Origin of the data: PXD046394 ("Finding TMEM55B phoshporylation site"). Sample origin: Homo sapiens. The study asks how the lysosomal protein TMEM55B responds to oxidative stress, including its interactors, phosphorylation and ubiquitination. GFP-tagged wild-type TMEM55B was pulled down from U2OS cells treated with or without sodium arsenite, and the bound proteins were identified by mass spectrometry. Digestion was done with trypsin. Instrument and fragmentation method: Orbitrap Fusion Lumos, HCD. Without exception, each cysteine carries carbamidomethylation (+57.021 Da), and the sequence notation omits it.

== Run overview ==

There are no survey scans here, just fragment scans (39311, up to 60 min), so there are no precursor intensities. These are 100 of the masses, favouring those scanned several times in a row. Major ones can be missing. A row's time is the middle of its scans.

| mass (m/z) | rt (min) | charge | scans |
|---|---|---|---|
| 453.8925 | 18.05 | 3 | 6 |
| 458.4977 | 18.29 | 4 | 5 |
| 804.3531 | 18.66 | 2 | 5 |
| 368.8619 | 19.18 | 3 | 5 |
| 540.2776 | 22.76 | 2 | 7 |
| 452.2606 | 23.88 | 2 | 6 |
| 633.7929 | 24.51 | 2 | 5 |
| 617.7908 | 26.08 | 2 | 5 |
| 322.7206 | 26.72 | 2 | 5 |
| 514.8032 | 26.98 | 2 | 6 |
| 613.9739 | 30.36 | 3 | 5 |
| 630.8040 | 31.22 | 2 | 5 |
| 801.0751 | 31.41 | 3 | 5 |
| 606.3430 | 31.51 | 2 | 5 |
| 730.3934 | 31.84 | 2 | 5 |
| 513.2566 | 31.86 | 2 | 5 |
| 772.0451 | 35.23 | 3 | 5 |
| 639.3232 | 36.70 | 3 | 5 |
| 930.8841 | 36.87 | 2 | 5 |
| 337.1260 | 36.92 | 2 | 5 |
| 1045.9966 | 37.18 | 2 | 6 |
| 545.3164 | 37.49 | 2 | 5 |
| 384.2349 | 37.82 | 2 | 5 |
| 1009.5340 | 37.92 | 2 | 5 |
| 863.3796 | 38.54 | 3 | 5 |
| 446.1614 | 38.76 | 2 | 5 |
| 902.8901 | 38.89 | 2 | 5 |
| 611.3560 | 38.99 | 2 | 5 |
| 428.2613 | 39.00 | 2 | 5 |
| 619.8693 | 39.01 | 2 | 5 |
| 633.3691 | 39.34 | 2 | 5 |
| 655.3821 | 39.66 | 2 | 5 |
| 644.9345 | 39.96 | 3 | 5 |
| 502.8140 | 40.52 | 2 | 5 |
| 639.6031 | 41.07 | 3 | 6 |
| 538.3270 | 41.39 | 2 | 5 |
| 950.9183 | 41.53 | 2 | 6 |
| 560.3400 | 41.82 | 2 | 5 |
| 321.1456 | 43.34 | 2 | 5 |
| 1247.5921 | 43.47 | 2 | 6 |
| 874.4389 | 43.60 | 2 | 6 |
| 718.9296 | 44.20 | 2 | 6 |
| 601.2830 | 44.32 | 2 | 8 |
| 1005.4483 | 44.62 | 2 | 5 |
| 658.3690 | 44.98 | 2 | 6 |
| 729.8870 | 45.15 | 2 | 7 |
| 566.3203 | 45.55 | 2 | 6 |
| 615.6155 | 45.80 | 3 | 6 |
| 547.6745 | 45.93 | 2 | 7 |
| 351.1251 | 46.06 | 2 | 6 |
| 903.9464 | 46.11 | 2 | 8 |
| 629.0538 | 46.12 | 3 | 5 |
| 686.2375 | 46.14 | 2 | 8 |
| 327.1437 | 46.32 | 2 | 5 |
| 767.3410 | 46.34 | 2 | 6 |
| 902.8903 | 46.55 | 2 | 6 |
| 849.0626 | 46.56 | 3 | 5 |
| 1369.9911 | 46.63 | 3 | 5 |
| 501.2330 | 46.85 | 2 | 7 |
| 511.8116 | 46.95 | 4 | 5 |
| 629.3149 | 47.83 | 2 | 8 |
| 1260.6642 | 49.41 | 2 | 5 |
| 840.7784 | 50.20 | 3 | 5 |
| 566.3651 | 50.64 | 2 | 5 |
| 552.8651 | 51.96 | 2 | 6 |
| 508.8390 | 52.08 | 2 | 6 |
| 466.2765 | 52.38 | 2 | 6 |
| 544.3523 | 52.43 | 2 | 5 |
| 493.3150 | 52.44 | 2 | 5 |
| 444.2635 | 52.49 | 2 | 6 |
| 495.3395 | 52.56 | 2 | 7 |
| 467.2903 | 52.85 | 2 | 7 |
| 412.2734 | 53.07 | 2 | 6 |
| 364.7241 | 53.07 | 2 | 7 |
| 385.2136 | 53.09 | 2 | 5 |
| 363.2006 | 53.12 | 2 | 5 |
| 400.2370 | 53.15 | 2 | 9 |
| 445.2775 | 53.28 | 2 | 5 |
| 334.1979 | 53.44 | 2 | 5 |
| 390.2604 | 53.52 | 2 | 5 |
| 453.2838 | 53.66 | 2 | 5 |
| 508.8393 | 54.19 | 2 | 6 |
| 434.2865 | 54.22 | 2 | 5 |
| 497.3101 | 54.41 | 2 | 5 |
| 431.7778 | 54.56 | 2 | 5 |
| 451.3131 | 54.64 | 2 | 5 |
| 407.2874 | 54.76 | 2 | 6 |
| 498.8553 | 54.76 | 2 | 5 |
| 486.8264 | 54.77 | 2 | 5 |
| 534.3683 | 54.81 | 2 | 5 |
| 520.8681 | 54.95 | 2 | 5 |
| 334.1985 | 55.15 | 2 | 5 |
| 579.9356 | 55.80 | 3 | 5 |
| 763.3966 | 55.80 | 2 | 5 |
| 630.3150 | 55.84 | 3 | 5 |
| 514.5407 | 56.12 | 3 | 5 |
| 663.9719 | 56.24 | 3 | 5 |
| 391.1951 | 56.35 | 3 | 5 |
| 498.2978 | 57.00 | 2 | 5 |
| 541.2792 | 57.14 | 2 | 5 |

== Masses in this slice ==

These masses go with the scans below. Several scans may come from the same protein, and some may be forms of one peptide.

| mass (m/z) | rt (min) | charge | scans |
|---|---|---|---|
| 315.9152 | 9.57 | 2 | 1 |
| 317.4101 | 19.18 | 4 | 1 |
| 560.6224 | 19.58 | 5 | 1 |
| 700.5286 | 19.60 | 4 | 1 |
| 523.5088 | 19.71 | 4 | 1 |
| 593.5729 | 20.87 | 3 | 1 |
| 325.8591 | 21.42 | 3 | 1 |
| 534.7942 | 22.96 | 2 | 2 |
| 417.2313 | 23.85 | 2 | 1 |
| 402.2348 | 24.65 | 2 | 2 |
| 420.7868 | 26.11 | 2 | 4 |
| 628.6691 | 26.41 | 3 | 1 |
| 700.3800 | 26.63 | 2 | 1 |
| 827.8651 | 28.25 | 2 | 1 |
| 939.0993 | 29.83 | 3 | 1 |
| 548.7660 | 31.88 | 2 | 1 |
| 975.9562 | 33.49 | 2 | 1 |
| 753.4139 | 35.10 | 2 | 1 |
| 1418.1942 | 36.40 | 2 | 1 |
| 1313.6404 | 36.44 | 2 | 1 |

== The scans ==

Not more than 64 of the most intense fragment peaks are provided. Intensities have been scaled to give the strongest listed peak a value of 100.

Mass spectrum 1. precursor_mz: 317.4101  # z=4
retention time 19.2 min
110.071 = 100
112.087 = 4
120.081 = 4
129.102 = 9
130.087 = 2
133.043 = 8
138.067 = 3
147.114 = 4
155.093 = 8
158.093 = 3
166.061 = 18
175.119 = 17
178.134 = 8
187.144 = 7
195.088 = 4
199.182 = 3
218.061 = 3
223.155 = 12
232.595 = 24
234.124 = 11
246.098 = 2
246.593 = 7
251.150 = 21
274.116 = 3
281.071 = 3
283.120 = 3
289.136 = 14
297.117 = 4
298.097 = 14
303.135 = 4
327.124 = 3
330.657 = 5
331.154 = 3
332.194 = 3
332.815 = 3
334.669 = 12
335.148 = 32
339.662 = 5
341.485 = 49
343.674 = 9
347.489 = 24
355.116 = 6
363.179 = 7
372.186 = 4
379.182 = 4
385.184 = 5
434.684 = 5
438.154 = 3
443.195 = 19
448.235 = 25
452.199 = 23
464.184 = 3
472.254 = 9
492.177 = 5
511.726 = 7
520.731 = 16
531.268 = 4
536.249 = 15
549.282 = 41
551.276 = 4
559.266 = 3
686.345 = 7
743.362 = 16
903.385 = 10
Suggested sequence: LLHCGHTICR 0.99
Matched peaks: 110.071 is H immonium, 112.087 is R-NH3 immonium, 133.043 is C(cam) immonium, 158.093 is y1-NH3, 175.119 is y1, 195.088 is internal-GH, 199.182 is a2, 218.061 is internal-CG, 223.155 is internal-LH-CO, 251.150 is internal-LH, 298.097 is internal-HC, 334.669 is y5-H2O++, 335.148 is y2, 343.674 is y5++, 347.489 is y8+++, 355.116 is internal-HCG, 363.179 is y6-H2O++, 372.186 is y6++, 385.184 is y9+++, 443.195 is y7-H2O++, 448.235 is y3, 452.199 is y7++, 492.177 is internal-HCGH, 511.726 is y8-H2O++, 520.731 is y8++, 531.268 is y4-H2O, 549.282 is y4, 686.345 is y5, 743.362 is y6, 903.385 is y7

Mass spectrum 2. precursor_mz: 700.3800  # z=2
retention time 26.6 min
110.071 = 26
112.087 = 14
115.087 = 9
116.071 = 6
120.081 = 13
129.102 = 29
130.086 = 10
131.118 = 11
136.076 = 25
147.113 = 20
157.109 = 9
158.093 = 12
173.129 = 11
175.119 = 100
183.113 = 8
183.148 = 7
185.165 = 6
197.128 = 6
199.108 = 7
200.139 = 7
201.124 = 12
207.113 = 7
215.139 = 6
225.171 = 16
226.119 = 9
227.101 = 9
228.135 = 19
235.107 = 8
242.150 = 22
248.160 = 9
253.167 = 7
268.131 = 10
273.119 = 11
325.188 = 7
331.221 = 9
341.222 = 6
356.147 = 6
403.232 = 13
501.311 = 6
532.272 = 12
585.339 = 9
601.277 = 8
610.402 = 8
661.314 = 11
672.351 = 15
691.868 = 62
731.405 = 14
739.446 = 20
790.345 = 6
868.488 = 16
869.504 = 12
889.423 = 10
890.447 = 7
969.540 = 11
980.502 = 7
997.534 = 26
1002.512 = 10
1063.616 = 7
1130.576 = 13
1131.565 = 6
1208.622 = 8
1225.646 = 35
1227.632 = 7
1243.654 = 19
Suggested sequence: RIQLVEEELDR 0.99
Matched peaks: 112.087 is R-NH3 immonium, 157.109 is y1-H2O, 158.093 is y1-NH3, 175.119 is y1, 242.150 is internal-IQ, 253.167 is b2-NH3, 273.119 is y2-NH3, 403.232 is y3, 532.272 is y4, 610.402 is b5, 661.314 is y5, 691.868 is p-NH3++, 739.446 is b6, 790.345 is y6, 868.488 is b7, 889.423 is y7, 969.540 is a8, 980.502 is b8-NH3, 997.534 is b8, 1002.512 is y8, 1130.576 is y9, 1208.622 is b10-NH3, 1225.646 is b10, 1243.654 is y10

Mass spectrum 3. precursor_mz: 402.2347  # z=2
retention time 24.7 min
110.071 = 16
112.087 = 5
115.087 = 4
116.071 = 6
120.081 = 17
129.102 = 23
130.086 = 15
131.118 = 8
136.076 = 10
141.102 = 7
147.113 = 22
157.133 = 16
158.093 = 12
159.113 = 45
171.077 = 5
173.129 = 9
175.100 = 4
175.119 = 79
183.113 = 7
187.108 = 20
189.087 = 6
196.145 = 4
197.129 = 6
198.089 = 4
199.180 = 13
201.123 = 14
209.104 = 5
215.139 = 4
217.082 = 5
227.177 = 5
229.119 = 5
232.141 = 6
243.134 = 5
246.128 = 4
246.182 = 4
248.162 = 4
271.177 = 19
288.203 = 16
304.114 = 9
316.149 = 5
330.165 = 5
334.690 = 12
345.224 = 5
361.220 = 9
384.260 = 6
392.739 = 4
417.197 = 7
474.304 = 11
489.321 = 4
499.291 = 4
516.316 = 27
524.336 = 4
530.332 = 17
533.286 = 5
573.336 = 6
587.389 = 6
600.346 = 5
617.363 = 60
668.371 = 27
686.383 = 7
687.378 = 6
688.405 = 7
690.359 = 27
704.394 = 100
Suggested sequence: VSTDLLR 0.80
Matched peaks: 112.087 is R-NH3 immonium, 158.093 is y1-NH3, 159.113 is a2, 171.077 is internal-ST-H2O, 175.119 is y1, 187.108 is b2, 189.087 is internal-ST, 199.180 is internal-LL-CO, 201.123 is internal-DL-CO, 217.082 is internal-TD, 227.177 is internal-LL, 229.119 is internal-DL, 271.177 is y2-NH3, 288.203 is y2, 304.114 is internal-STD, 330.165 is internal-TDL, 384.260 is y3-NH3, 417.197 is internal-STDL, 499.291 is y4-NH3, 516.316 is y4, 617.363 is y5, 686.383 is y6-H2O, 704.394 is y6

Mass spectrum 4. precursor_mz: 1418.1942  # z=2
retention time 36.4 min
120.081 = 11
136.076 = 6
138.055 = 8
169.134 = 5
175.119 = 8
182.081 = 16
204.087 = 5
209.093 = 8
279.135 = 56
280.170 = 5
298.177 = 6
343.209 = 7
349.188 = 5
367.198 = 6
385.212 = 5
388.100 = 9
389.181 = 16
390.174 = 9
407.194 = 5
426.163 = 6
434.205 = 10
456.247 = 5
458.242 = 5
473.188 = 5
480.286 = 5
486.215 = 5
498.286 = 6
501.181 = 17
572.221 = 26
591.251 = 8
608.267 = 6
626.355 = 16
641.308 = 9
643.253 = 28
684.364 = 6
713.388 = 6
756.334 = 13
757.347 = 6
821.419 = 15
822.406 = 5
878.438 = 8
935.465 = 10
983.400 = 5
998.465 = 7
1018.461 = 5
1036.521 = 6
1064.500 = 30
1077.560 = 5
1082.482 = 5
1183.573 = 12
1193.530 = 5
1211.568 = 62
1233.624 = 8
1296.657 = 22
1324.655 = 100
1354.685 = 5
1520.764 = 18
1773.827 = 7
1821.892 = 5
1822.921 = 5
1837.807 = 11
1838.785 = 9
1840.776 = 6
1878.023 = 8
Suggested sequence: VVQELDHGGEFIPVTSLQSSTGFQPY 0.90
Matched peaks: 120.081 is F immonium, 136.076 is Y immonium, 182.081 is y1, 279.135 is y2, 298.177 is internal-PVT, 385.212 is internal-PVTS, 389.181 is y3-H2O, 407.194 is y3, 434.205 is internal-TGFQ, 456.247 is b4, 626.355 is internal-PVTSLQ, 684.364 is b6, 821.419 is b7, 878.438 is b8, 935.465 is b9, 1064.500 is b10, 1183.573 is a11, 1211.568 is b11, 1296.657 is a12, 1324.655 is b12, 1520.764 is b14

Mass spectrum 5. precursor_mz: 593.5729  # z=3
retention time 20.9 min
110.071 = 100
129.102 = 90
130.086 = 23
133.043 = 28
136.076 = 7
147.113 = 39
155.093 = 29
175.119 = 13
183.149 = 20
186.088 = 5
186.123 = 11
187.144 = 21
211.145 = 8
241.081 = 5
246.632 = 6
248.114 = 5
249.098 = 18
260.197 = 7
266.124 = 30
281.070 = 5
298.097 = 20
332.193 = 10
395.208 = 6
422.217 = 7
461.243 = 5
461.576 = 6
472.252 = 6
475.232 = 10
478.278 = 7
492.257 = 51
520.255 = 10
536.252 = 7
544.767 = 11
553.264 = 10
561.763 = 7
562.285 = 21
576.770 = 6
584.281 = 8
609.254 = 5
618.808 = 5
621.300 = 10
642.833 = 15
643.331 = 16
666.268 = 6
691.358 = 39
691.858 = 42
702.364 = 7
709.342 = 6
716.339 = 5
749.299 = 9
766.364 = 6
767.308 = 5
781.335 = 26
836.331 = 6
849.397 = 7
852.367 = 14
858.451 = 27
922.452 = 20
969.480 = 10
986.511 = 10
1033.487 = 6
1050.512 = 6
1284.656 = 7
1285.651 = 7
Suggested sequence: CHPVDGTCACEPGYR 0.99
Matched peaks: 110.071 is H immonium, 133.043 is a1, 136.076 is Y immonium, 175.119 is y1, 246.632 is y4++, 298.097 is b2, 395.208 is y3, 475.232 is y4-NH3, 492.257 is y4, 621.300 is y5, 666.268 is b6, 749.299 is b7-H2O, 767.308 is b7, 781.335 is y6, 852.367 is y7

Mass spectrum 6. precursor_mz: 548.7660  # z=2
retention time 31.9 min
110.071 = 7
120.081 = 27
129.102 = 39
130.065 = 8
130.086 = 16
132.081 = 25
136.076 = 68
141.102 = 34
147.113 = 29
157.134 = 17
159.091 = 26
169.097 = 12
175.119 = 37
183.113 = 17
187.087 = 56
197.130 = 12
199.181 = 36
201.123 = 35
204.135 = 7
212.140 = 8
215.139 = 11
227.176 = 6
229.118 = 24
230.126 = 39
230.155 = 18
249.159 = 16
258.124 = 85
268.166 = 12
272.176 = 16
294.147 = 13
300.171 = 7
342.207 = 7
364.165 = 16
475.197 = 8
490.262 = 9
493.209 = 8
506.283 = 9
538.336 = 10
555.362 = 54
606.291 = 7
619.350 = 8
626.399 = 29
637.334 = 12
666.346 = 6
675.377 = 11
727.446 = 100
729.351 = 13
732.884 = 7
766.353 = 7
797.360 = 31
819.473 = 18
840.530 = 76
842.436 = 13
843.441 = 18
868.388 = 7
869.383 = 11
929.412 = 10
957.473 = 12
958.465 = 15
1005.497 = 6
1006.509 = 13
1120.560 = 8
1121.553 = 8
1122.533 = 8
Suggested sequence: LWCFTVDR 0.90
Matched peaks: 120.081 is F immonium, 159.091 is W immonium, 175.119 is y1, 272.176 is a2, 300.171 is b2, 490.262 is y4, 637.334 is y5, 797.360 is y6
Likely interfering peptide: AWITAPVALR (2+, m/z 549.33): 258.124 is b2, 555.362 is y5, 626.399 is y6, 727.446 is y7, 840.530 is y8

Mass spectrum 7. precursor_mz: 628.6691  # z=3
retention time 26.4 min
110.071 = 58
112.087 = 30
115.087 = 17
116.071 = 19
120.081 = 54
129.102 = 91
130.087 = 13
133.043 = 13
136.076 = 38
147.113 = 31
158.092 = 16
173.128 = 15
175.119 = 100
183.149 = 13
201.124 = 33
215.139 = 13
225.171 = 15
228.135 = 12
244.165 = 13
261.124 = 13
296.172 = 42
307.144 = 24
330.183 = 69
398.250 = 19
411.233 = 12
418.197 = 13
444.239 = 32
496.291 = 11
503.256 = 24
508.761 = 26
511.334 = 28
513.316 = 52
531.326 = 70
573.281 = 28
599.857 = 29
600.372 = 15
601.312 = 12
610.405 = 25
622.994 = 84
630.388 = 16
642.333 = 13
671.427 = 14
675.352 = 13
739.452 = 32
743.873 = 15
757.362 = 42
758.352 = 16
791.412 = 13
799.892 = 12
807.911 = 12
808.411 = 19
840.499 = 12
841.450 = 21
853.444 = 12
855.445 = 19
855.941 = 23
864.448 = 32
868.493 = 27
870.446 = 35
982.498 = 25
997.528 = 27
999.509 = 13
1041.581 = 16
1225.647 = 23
Relative to scan 2, this peptide measures about 484.24 Da heavier. The peaks in common include scan 2's b5, b6, b7, b8, b10 and y1.
Suggested sequence: RIQLVEEELDRAQER 0.99
Matched peaks: 112.087 is R-NH3 immonium, 158.092 is y1-NH3, 175.119 is y1, 330.183 is y5++, 398.250 is b3, 444.239 is y7++, 503.256 is y4, 508.761 is y8++, 511.334 is b4, 573.281 is y9++, 610.405 is b5, 622.994 is p-NH3+++, 642.333 is y5-NH3, 739.452 is b6, 743.873 is y12++, 757.362 is y6-NH3, 807.911 is y13++, 808.411 is y13++ 13C, 840.499 is a7, 855.445 is b14++, 855.941 is y14-NH3++, 864.448 is y14++, 868.493 is b7, 870.446 is y7-NH3, 997.528 is b8, 1225.647 is b10

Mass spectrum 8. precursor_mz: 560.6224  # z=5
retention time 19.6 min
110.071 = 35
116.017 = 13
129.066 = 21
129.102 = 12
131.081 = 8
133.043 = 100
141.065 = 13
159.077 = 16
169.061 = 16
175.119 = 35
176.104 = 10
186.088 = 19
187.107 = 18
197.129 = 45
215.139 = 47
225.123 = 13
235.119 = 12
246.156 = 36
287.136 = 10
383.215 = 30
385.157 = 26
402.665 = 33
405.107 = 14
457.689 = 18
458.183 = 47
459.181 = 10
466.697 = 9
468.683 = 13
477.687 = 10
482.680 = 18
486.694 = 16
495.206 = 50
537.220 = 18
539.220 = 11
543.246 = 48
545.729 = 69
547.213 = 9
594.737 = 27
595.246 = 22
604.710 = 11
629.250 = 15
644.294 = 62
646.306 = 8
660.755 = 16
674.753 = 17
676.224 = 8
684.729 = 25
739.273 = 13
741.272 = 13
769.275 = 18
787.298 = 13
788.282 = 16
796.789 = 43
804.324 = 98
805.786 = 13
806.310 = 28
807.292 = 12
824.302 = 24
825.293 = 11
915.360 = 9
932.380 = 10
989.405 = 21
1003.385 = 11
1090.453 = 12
Suggested sequence: ELCSCHPHGQCEDVTGQCTCHAR 0.99
Matched peaks: 110.071 is H immonium, 131.081 is internal-TG-CO, 133.043 is C(cam) immonium, 141.065 is internal-TG-H2O, 159.077 is internal-TG, 175.119 is y1, 186.088 is internal-GQ, 215.139 is a2, 225.123 is b2-H2O, 235.119 is internal-HP, 246.156 is y2, 287.136 is internal-TGQ, 383.215 is y3, 385.157 is b3-H2O, 402.665 is y6++, 405.107 is internal-CED, 457.689 is y7-H2O++, 458.183 is y7-NH3++, 466.697 is y7++, 486.694 is y8-NH3++, 495.206 is y8++, 537.220 is y9-NH3++, 543.246 is y4, 545.729 is y9++, 594.737 is b10-H2O++, 644.294 is y5, 674.753 is b11-H2O++, 739.273 is b12-H2O++, 769.275 is b6-H2O, 796.789 is b13-H2O++, 804.324 is y6, 805.786 is b13++, 915.360 is y7-NH3, 932.380 is y7, 989.405 is y8, 1003.385 is b8-H2O, 1090.453 is y9

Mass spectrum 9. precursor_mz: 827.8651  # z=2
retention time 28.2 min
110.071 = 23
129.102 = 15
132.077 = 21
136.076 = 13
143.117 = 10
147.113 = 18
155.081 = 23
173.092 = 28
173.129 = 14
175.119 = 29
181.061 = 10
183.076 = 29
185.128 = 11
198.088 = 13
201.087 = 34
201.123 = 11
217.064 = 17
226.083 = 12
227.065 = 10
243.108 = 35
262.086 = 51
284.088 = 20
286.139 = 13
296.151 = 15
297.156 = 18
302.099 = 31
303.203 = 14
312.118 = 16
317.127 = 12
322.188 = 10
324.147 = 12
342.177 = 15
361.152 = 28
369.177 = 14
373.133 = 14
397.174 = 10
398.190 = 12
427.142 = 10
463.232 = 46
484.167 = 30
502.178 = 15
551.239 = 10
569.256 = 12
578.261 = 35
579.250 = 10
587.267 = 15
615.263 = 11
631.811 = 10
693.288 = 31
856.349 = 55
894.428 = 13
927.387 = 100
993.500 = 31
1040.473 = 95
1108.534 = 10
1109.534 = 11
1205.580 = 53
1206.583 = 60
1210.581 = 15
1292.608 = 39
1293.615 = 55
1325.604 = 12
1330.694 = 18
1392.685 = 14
Suggested sequence: EAEDGIIAYDDCGVK 0.99
Matched peaks: 129.102 is y1-H2O, 136.076 is Y immonium, 147.113 is y1, 173.092 is a2, 183.076 is b2-H2O, 185.128 is internal-IA, 201.087 is b2, 284.088 is internal-EDG-H2O, 286.139 is internal-DGI, 302.099 is internal-EDG, 303.203 is y3, 312.118 is b3-H2O, 317.127 is internal-CGV, 373.133 is internal-AEDG, 427.142 is b4-H2O, 463.232 is y4, 484.167 is b5-H2O, 502.178 is b5, 578.261 is y5, 587.267 is a6, 615.263 is b6, 693.288 is y6, 856.349 is y7, 927.387 is y8, 1040.473 is y9, 1210.581 is y11, 1325.604 is y12

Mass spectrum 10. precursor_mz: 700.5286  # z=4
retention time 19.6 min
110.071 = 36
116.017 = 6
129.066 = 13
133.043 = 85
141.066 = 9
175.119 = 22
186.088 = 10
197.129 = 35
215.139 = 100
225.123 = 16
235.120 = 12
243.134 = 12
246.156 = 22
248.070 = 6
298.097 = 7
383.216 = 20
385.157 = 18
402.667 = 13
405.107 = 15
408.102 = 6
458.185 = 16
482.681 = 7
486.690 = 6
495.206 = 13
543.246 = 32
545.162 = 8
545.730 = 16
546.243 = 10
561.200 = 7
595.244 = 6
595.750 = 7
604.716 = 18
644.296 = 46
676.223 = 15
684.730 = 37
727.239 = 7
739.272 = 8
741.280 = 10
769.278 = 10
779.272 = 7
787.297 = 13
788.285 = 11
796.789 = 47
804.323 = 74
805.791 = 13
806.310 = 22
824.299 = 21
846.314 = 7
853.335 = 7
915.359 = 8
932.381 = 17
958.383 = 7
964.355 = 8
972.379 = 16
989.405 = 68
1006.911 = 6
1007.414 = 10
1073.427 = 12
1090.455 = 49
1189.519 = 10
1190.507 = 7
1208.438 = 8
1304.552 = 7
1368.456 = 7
Same neutral mass as scan 8, in a different charge state and at about the same time. The peaks in common include scan 8's y5, y6, y6++, y7, y8, y8++, y9 and y9++.
Suggested sequence: ELCSCHPHGQCEDVTGQCTCHAR 0.99
Matched peaks: 110.071 is H immonium, 133.043 is C(cam) immonium, 175.119 is y1, 186.088 is internal-GQ, 215.139 is a2, 225.123 is b2-H2O, 235.120 is internal-HP, 243.134 is b2, 246.156 is y2, 248.070 is internal-CS, 298.097 is internal-CH, 383.216 is y3, 385.157 is b3-H2O, 402.667 is y6++, 405.107 is internal-CED, 408.102 is internal-CSC, 458.185 is y7-NH3++, 486.690 is y8-NH3++, 495.206 is y8++, 543.246 is y4, 545.162 is internal-CSCH, 545.730 is y9++, 644.296 is y5, 739.272 is b12-H2O++, 769.278 is b6-H2O, 787.297 is b6, 796.789 is b13-H2O++, 804.323 is y6, 805.791 is b13++, 806.310 is b20+++, 846.314 is b14-H2O++, 915.359 is y7-NH3, 932.381 is y7, 958.383 is y16++, 972.379 is y8-NH3, 989.405 is y8, 1006.911 is y17++, 1007.414 is y17++ 13C, 1073.427 is y9-NH3, 1090.455 is y9, 1189.519 is y10, 1304.552 is y11

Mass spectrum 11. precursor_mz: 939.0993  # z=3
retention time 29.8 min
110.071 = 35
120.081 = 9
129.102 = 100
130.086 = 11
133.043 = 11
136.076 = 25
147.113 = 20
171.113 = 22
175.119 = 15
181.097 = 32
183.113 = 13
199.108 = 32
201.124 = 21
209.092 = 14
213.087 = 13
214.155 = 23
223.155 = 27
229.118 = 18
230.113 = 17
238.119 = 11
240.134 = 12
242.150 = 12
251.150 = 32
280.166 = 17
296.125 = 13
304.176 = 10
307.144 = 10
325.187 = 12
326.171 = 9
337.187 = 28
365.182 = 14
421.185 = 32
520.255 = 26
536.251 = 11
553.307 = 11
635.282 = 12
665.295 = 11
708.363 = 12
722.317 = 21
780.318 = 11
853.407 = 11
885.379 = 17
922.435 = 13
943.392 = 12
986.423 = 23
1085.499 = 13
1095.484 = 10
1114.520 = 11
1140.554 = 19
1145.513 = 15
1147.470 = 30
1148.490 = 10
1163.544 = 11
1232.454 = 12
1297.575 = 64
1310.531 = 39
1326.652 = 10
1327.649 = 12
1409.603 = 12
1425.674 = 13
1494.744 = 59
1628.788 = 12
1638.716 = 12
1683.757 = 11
Suggested sequence: IDPTVTM[Oxidation]MQVEEKPDVTYSDVGGCK 0.55 or IDPTVTMM[Oxidation]QVEEKPDVTYSDVGGCK 0.45
Same sequence; the site is what is uncertain.
Matched peaks (top candidate): 129.102 is y1-H2O, 130.086 is y1-NH3, 133.043 is C(cam) immonium, 136.076 is Y immonium, 147.113 is y1, 201.124 is a2, 229.118 is b2, 307.144 is y2, 326.171 is b3, 421.185 is y4, 520.255 is y5, 635.282 is y6, 722.317 is y7, 885.379 is y8, 986.423 is y9, 1085.499 is y10, 1114.520 is b10-H2O, 1145.513 is y20++, 1297.575 is y12, 1425.674 is y13, 1683.757 is y15

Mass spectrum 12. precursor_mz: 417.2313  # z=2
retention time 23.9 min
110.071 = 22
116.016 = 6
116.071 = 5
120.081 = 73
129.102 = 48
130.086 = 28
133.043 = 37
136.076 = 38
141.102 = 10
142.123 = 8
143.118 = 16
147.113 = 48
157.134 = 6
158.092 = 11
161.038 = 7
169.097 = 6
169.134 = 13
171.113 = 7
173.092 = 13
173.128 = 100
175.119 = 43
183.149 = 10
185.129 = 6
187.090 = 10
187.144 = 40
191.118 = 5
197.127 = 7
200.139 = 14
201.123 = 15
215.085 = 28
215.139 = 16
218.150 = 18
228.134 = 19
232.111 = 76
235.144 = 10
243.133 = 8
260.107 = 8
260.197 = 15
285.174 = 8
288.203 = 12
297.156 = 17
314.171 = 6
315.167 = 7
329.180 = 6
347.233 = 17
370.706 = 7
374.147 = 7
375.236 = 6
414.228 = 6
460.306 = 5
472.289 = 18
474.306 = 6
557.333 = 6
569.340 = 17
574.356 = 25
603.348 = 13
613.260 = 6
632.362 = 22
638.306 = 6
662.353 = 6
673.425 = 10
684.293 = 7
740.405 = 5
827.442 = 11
Suggested sequence: CVNLSIK 0.99
Matched peaks: 129.102 is y1-H2O, 130.086 is y1-NH3, 133.043 is a1, 147.113 is y1, 232.111 is a2, 260.107 is b2, 260.197 is y2, 297.156 is internal-NLS-H2O, 315.167 is internal-NLS, 347.233 is y3, 374.147 is b3, 460.306 is y4, 557.333 is y5-NH3, 574.356 is y5, 673.425 is y6
Likely interfering peptide: LTPLSHEVISR (3+, m/z 417.91): 175.119 is y1, 215.139 is b2, 375.236 is y3, 474.306 is y4, 603.348 is y5, 740.405 is y6, 827.442 is y7

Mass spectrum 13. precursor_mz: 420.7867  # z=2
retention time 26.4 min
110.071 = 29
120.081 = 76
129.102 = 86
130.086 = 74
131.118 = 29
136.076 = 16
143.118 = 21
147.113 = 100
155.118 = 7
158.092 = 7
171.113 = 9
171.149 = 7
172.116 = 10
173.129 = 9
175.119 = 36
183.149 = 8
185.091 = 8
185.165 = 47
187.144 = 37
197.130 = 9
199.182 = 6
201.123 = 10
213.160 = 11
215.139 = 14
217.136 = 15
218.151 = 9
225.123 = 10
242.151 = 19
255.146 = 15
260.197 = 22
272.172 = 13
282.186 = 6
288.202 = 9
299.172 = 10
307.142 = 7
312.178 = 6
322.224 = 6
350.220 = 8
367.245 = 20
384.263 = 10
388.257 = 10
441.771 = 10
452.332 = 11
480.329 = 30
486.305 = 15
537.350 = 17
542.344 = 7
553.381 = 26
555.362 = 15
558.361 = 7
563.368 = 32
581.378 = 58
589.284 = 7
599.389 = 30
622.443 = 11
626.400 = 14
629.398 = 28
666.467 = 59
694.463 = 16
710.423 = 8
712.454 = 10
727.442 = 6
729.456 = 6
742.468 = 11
Suggested sequence: KILLTPR 0.90
Matched peaks: 158.092 is y1-NH3, 175.119 is y1, 255.146 is y2-NH3, 272.172 is y2, 486.305 is y4, 581.378 is y5-H2O, 599.389 is y5, 694.463 is y6-H2O

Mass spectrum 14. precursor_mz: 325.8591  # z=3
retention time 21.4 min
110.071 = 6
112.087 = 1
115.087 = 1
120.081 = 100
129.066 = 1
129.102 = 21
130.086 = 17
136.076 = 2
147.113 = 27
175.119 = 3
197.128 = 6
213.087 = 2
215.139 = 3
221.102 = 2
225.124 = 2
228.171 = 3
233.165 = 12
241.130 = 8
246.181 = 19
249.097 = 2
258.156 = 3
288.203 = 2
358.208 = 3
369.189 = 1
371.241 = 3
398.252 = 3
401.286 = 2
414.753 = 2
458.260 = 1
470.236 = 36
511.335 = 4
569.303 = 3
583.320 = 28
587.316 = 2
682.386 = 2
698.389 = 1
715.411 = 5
Suggested sequence: FITRPDVK 0.99
Matched peaks: 112.087 is R-NH3 immonium, 120.081 is F immonium, 129.102 is y1-H2O, 130.086 is y1-NH3, 147.113 is y1, 197.128 is internal-IT-H2O, 213.087 is internal-PD, 215.139 is internal-IT, 228.171 is y2-H2O, 233.165 is a2, 246.181 is y2, 258.156 is internal-TR, 358.208 is y6++, 369.189 is internal-RPD, 371.241 is internal-ITR, 414.753 is y7++, 458.260 is y4, 470.236 is internal-TRPD, 698.389 is y6-NH3, 715.411 is y6

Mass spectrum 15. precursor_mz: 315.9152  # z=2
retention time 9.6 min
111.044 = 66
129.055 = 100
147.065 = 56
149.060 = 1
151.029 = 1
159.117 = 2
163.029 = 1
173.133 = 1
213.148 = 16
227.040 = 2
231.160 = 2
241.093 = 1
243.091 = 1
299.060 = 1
Suggested sequence: unknown

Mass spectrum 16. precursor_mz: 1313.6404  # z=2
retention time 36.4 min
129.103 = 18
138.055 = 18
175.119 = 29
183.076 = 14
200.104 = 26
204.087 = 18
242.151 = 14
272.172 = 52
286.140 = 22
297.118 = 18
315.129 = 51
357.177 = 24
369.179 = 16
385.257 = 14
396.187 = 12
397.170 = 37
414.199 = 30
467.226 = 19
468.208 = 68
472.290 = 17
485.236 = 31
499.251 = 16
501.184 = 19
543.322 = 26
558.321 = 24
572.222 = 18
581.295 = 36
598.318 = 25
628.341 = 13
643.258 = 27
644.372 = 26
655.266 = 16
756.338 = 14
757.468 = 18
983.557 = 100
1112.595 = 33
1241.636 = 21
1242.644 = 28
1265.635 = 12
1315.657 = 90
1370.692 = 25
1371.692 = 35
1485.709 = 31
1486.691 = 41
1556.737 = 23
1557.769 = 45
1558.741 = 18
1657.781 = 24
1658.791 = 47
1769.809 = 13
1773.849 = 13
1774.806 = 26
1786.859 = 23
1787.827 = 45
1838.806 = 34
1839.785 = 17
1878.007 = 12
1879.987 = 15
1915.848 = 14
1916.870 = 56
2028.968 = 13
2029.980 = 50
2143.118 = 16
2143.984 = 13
Suggested sequence: QADVALLEETADEEEPELTASLPR 0.99
Matched peaks: 175.119 is y1, 183.076 is b2-NH3, 200.104 is b2, 272.172 is y2, 286.140 is internal-ADV, 297.118 is b3-H2O, 315.129 is b3, 357.177 is internal-ADVA, 385.257 is y3, 396.187 is b4-H2O, 397.170 is b4-NH3, 414.199 is b4, 467.226 is b5-H2O, 468.208 is b5-NH3, 472.290 is y4, 485.236 is b5, 543.322 is y5, 581.295 is b6-NH3, 598.318 is b6, 644.372 is y6, 757.468 is y7, 983.557 is y9, 1112.595 is y10, 1241.636 is y11, 1242.644 is y11 13C, 1370.692 is y12, 1371.692 is y12 13C, 1485.709 is y13, 1556.737 is y14, 1657.781 is y15, 1658.791 is y15 13C, 1769.809 is y16-NH3, 1786.859 is y16, 1915.848 is y17, 2028.968 is y18

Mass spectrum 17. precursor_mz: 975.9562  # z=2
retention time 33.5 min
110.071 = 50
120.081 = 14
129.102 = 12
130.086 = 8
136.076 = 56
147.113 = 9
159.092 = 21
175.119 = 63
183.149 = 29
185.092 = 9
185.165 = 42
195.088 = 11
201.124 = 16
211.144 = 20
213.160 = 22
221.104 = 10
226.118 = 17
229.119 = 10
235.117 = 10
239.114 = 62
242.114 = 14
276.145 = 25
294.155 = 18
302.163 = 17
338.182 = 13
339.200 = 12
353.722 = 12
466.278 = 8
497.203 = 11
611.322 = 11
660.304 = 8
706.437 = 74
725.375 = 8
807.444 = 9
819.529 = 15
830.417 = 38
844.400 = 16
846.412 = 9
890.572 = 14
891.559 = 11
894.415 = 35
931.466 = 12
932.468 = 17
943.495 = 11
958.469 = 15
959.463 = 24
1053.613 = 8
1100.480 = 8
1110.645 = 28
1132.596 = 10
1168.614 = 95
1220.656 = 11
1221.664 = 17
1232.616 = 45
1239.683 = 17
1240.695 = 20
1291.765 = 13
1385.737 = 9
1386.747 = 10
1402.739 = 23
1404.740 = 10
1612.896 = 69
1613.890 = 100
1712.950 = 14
Suggested sequence: STSEGAWPQLPSGLSM[Oxidation]MR 0.35 or STSEGAWPQLPSGLSMM[Oxidation]R 0.25
Same sequence; the site is what is uncertain.
Matched peaks (top candidate): 159.092 is W immonium, 175.119 is y1, 830.417 is y8-CH4SO, 894.415 is y8, 1168.614 is y11-CH4SO, 1232.616 is y11

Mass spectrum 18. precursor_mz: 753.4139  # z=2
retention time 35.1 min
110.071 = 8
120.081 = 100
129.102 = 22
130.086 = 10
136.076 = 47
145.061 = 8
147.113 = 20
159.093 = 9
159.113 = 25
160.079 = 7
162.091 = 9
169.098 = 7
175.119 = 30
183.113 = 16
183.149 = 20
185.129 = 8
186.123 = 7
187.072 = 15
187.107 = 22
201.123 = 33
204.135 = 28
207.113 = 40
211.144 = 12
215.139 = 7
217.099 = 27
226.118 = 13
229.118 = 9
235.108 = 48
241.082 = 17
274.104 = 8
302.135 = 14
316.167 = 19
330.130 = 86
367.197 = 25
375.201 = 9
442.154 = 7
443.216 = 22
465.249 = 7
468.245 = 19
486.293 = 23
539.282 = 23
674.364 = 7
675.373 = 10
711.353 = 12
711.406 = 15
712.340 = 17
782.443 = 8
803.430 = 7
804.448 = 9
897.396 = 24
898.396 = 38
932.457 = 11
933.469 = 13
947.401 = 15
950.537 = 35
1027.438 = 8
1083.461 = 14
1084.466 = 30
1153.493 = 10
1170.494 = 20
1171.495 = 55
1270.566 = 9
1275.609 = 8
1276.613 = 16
Suggested sequence: [Acetyl]-TDALLPAAPQPLEK 0.99
Matched peaks: 129.102 is y1-H2O, 130.086 is y1-NH3, 147.113 is y1, 241.082 is b2-H2O, 302.135 is a3, 330.130 is b3, 443.216 is b4, 486.293 is y4, 711.406 is y6, 782.443 is y7, 950.537 is y9
Likely interfering peptide: FSVSGEGEGDATYGK (2+, m/z 752.33): 204.135 is y2, 235.108 is b2, 367.197 is y3, 468.245 is y4, 539.282 is y5, 897.396 is y9, 1083.461 is y11, 1170.494 is y12

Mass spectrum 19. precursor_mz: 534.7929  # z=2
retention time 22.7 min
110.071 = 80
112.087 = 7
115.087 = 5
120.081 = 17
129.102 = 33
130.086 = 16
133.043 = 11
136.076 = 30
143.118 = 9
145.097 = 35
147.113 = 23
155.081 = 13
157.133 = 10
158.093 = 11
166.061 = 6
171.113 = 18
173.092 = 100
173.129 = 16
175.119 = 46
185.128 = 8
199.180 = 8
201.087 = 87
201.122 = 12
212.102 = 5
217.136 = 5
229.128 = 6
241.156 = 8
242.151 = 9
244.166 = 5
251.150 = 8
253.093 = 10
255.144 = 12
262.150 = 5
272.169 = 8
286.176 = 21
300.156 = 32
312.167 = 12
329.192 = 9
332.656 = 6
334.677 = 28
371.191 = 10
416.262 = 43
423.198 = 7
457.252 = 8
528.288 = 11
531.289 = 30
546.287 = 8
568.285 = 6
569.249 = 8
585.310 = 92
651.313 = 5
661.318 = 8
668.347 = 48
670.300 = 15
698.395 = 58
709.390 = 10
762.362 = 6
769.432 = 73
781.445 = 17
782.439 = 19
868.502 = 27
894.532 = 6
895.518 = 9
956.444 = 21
Suggested sequence: AEVALGAQGPR 0.99
Matched peaks: 112.087 is R-NH3 immonium, 143.118 is internal-VA-CO, 155.081 is internal-GP, 157.133 is internal-AL-CO, 158.093 is y1-NH3, 171.113 is internal-VA, 173.092 is a2, 175.119 is y1, 185.128 is internal-AL, 201.087 is b2, 242.151 is internal-ALG, 255.144 is y2-NH3, 272.169 is y2, 300.156 is b3, 312.167 is y3-NH3, 329.192 is y3, 371.191 is b4, 457.252 is y4, 528.288 is y5, 568.285 is y6-NH3, 585.310 is y6, 698.395 is y7, 769.432 is y8, 868.502 is y9
Likely interfering peptide: TALIHDGLAR (2+, m/z 533.80): 286.176 is b3, 416.262 is y4, 531.289 is y5, 668.347 is y6

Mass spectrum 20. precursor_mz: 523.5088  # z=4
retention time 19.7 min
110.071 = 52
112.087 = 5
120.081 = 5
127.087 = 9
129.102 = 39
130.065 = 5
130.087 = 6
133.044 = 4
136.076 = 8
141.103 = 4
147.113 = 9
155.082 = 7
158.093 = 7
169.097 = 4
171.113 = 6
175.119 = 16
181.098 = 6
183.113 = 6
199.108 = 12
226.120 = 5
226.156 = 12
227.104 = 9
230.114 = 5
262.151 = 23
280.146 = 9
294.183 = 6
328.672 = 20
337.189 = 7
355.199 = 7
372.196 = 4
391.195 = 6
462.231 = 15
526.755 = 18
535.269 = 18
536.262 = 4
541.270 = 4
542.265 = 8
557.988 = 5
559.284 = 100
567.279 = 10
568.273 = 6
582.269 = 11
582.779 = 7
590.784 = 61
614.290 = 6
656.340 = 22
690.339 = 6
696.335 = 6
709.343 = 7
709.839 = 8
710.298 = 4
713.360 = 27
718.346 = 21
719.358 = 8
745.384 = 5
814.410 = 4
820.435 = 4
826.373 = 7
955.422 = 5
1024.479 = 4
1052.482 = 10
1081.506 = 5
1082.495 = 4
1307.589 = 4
Suggested sequence: KPEPDAREEQPTGPPAESR 0.99
Matched peaks: 112.087 is R-NH3 immonium, 127.087 is internal-GP-CO, 155.082 is internal-GP, 158.093 is y1-NH3, 169.097 is b3-H2O++, 171.113 is internal-PT-CO, 175.119 is y1, 181.098 is internal-PT-H2O, 199.108 is internal-PT, 226.120 is internal-QP, 226.156 is b2, 227.104 is internal-PE, 262.151 is y2, 280.146 is y5++, 328.672 is y6++, 337.189 is b3-H2O, 355.199 is b3, 391.195 is y3, 462.231 is y4, 526.755 is b9++, 541.270 is y5-H2O, 559.284 is y5, 567.279 is b5, 582.269 is b10-NH3++, 590.784 is b10++, 656.340 is y6, 696.335 is y7-NH3, 709.343 is b13-H2O++, 709.839 is b13-NH3++, 713.360 is y7, 718.346 is b13++, 814.410 is y8

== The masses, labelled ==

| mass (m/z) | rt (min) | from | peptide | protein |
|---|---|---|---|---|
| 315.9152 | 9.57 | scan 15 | unlabelled | - |
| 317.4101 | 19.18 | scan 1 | LLHCGHTICR | TRIM32 |
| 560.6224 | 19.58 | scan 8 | ELCSCHPHGQCEDVTGQCTCHAR | SCARF2 |
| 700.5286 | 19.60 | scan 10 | ELCSCHPHGQCEDVTGQCTCHAR | SCARF2 |
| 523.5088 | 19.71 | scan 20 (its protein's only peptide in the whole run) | KPEPDAREEQPTGPPAESR | OTUD7B (rests on one peptide) |
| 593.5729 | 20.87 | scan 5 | CHPVDGTCACEPGYR | SCARF2 |
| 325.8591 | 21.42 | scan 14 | FITRPDVK | TBCD |
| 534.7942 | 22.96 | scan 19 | AEVALGAQGPR | SCARF2 |
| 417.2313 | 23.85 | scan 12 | CVNLSIK | GSDMD |
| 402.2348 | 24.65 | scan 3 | VSTDLLR (uncertain) | - |
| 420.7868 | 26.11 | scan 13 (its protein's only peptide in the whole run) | KILLTPR | TERB1 (rests on one peptide) |
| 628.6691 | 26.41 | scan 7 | RIQLVEEELDRAQER | TPM1 (or a close relative) |
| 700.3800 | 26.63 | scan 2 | RIQLVEEELDR | TPM1 (or a close relative) |
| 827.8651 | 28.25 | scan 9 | EAEDGIIAYDDCGVK | CSDE1 |
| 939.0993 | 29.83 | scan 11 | IDPTVTM[Oxidation]MQVEEKPDVTYSDVGGCK (site uncertain) | PSMC2 |
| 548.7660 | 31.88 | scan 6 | LWCFTVDR | TRIM32 |
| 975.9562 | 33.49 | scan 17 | STSEGAWPQLPSGLSM[Oxidation]MR (only a guess) | GSDMD, if the peptide is right |
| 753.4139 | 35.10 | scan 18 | [Acetyl]-TDALLPAAPQPLEK | RHPN2 |
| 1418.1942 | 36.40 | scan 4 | VVQELDHGGEFIPVTSLQSSTGFQPY | GSDMD |
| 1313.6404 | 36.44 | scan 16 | QADVALLEETADEEEPELTASLPR | TRIM32 |

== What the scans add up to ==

- Scans 1, 6 and 16: 3 peptides of E3 ubiquitin-protein ligase TRIM32 (TRIM32, Q13049). These scans cover residues 36-45, 248-271 and 493-500 of its 653 residues.
- Scans 2 and 7: 2 peptides of Tropomyosin alpha-1 chain (TPM1, P09493). These scans cover residues 91-105 of its 284 residues. Each could also come from a close relative.
- Scans 4 and 12: 2 peptides of Gasdermin-D (GSDMD, P57764). These scans cover residues 12-37 and 56-62 of its 484 residues. Scan 17 may belong here too.
- Scans 5, 8, 10 and 19: 3 peptides of Scavenger receptor class F member 2 (SCARF2, Q96GP6). These scans cover residues 124-146, 251-265 and 789-799 of its 871 residues.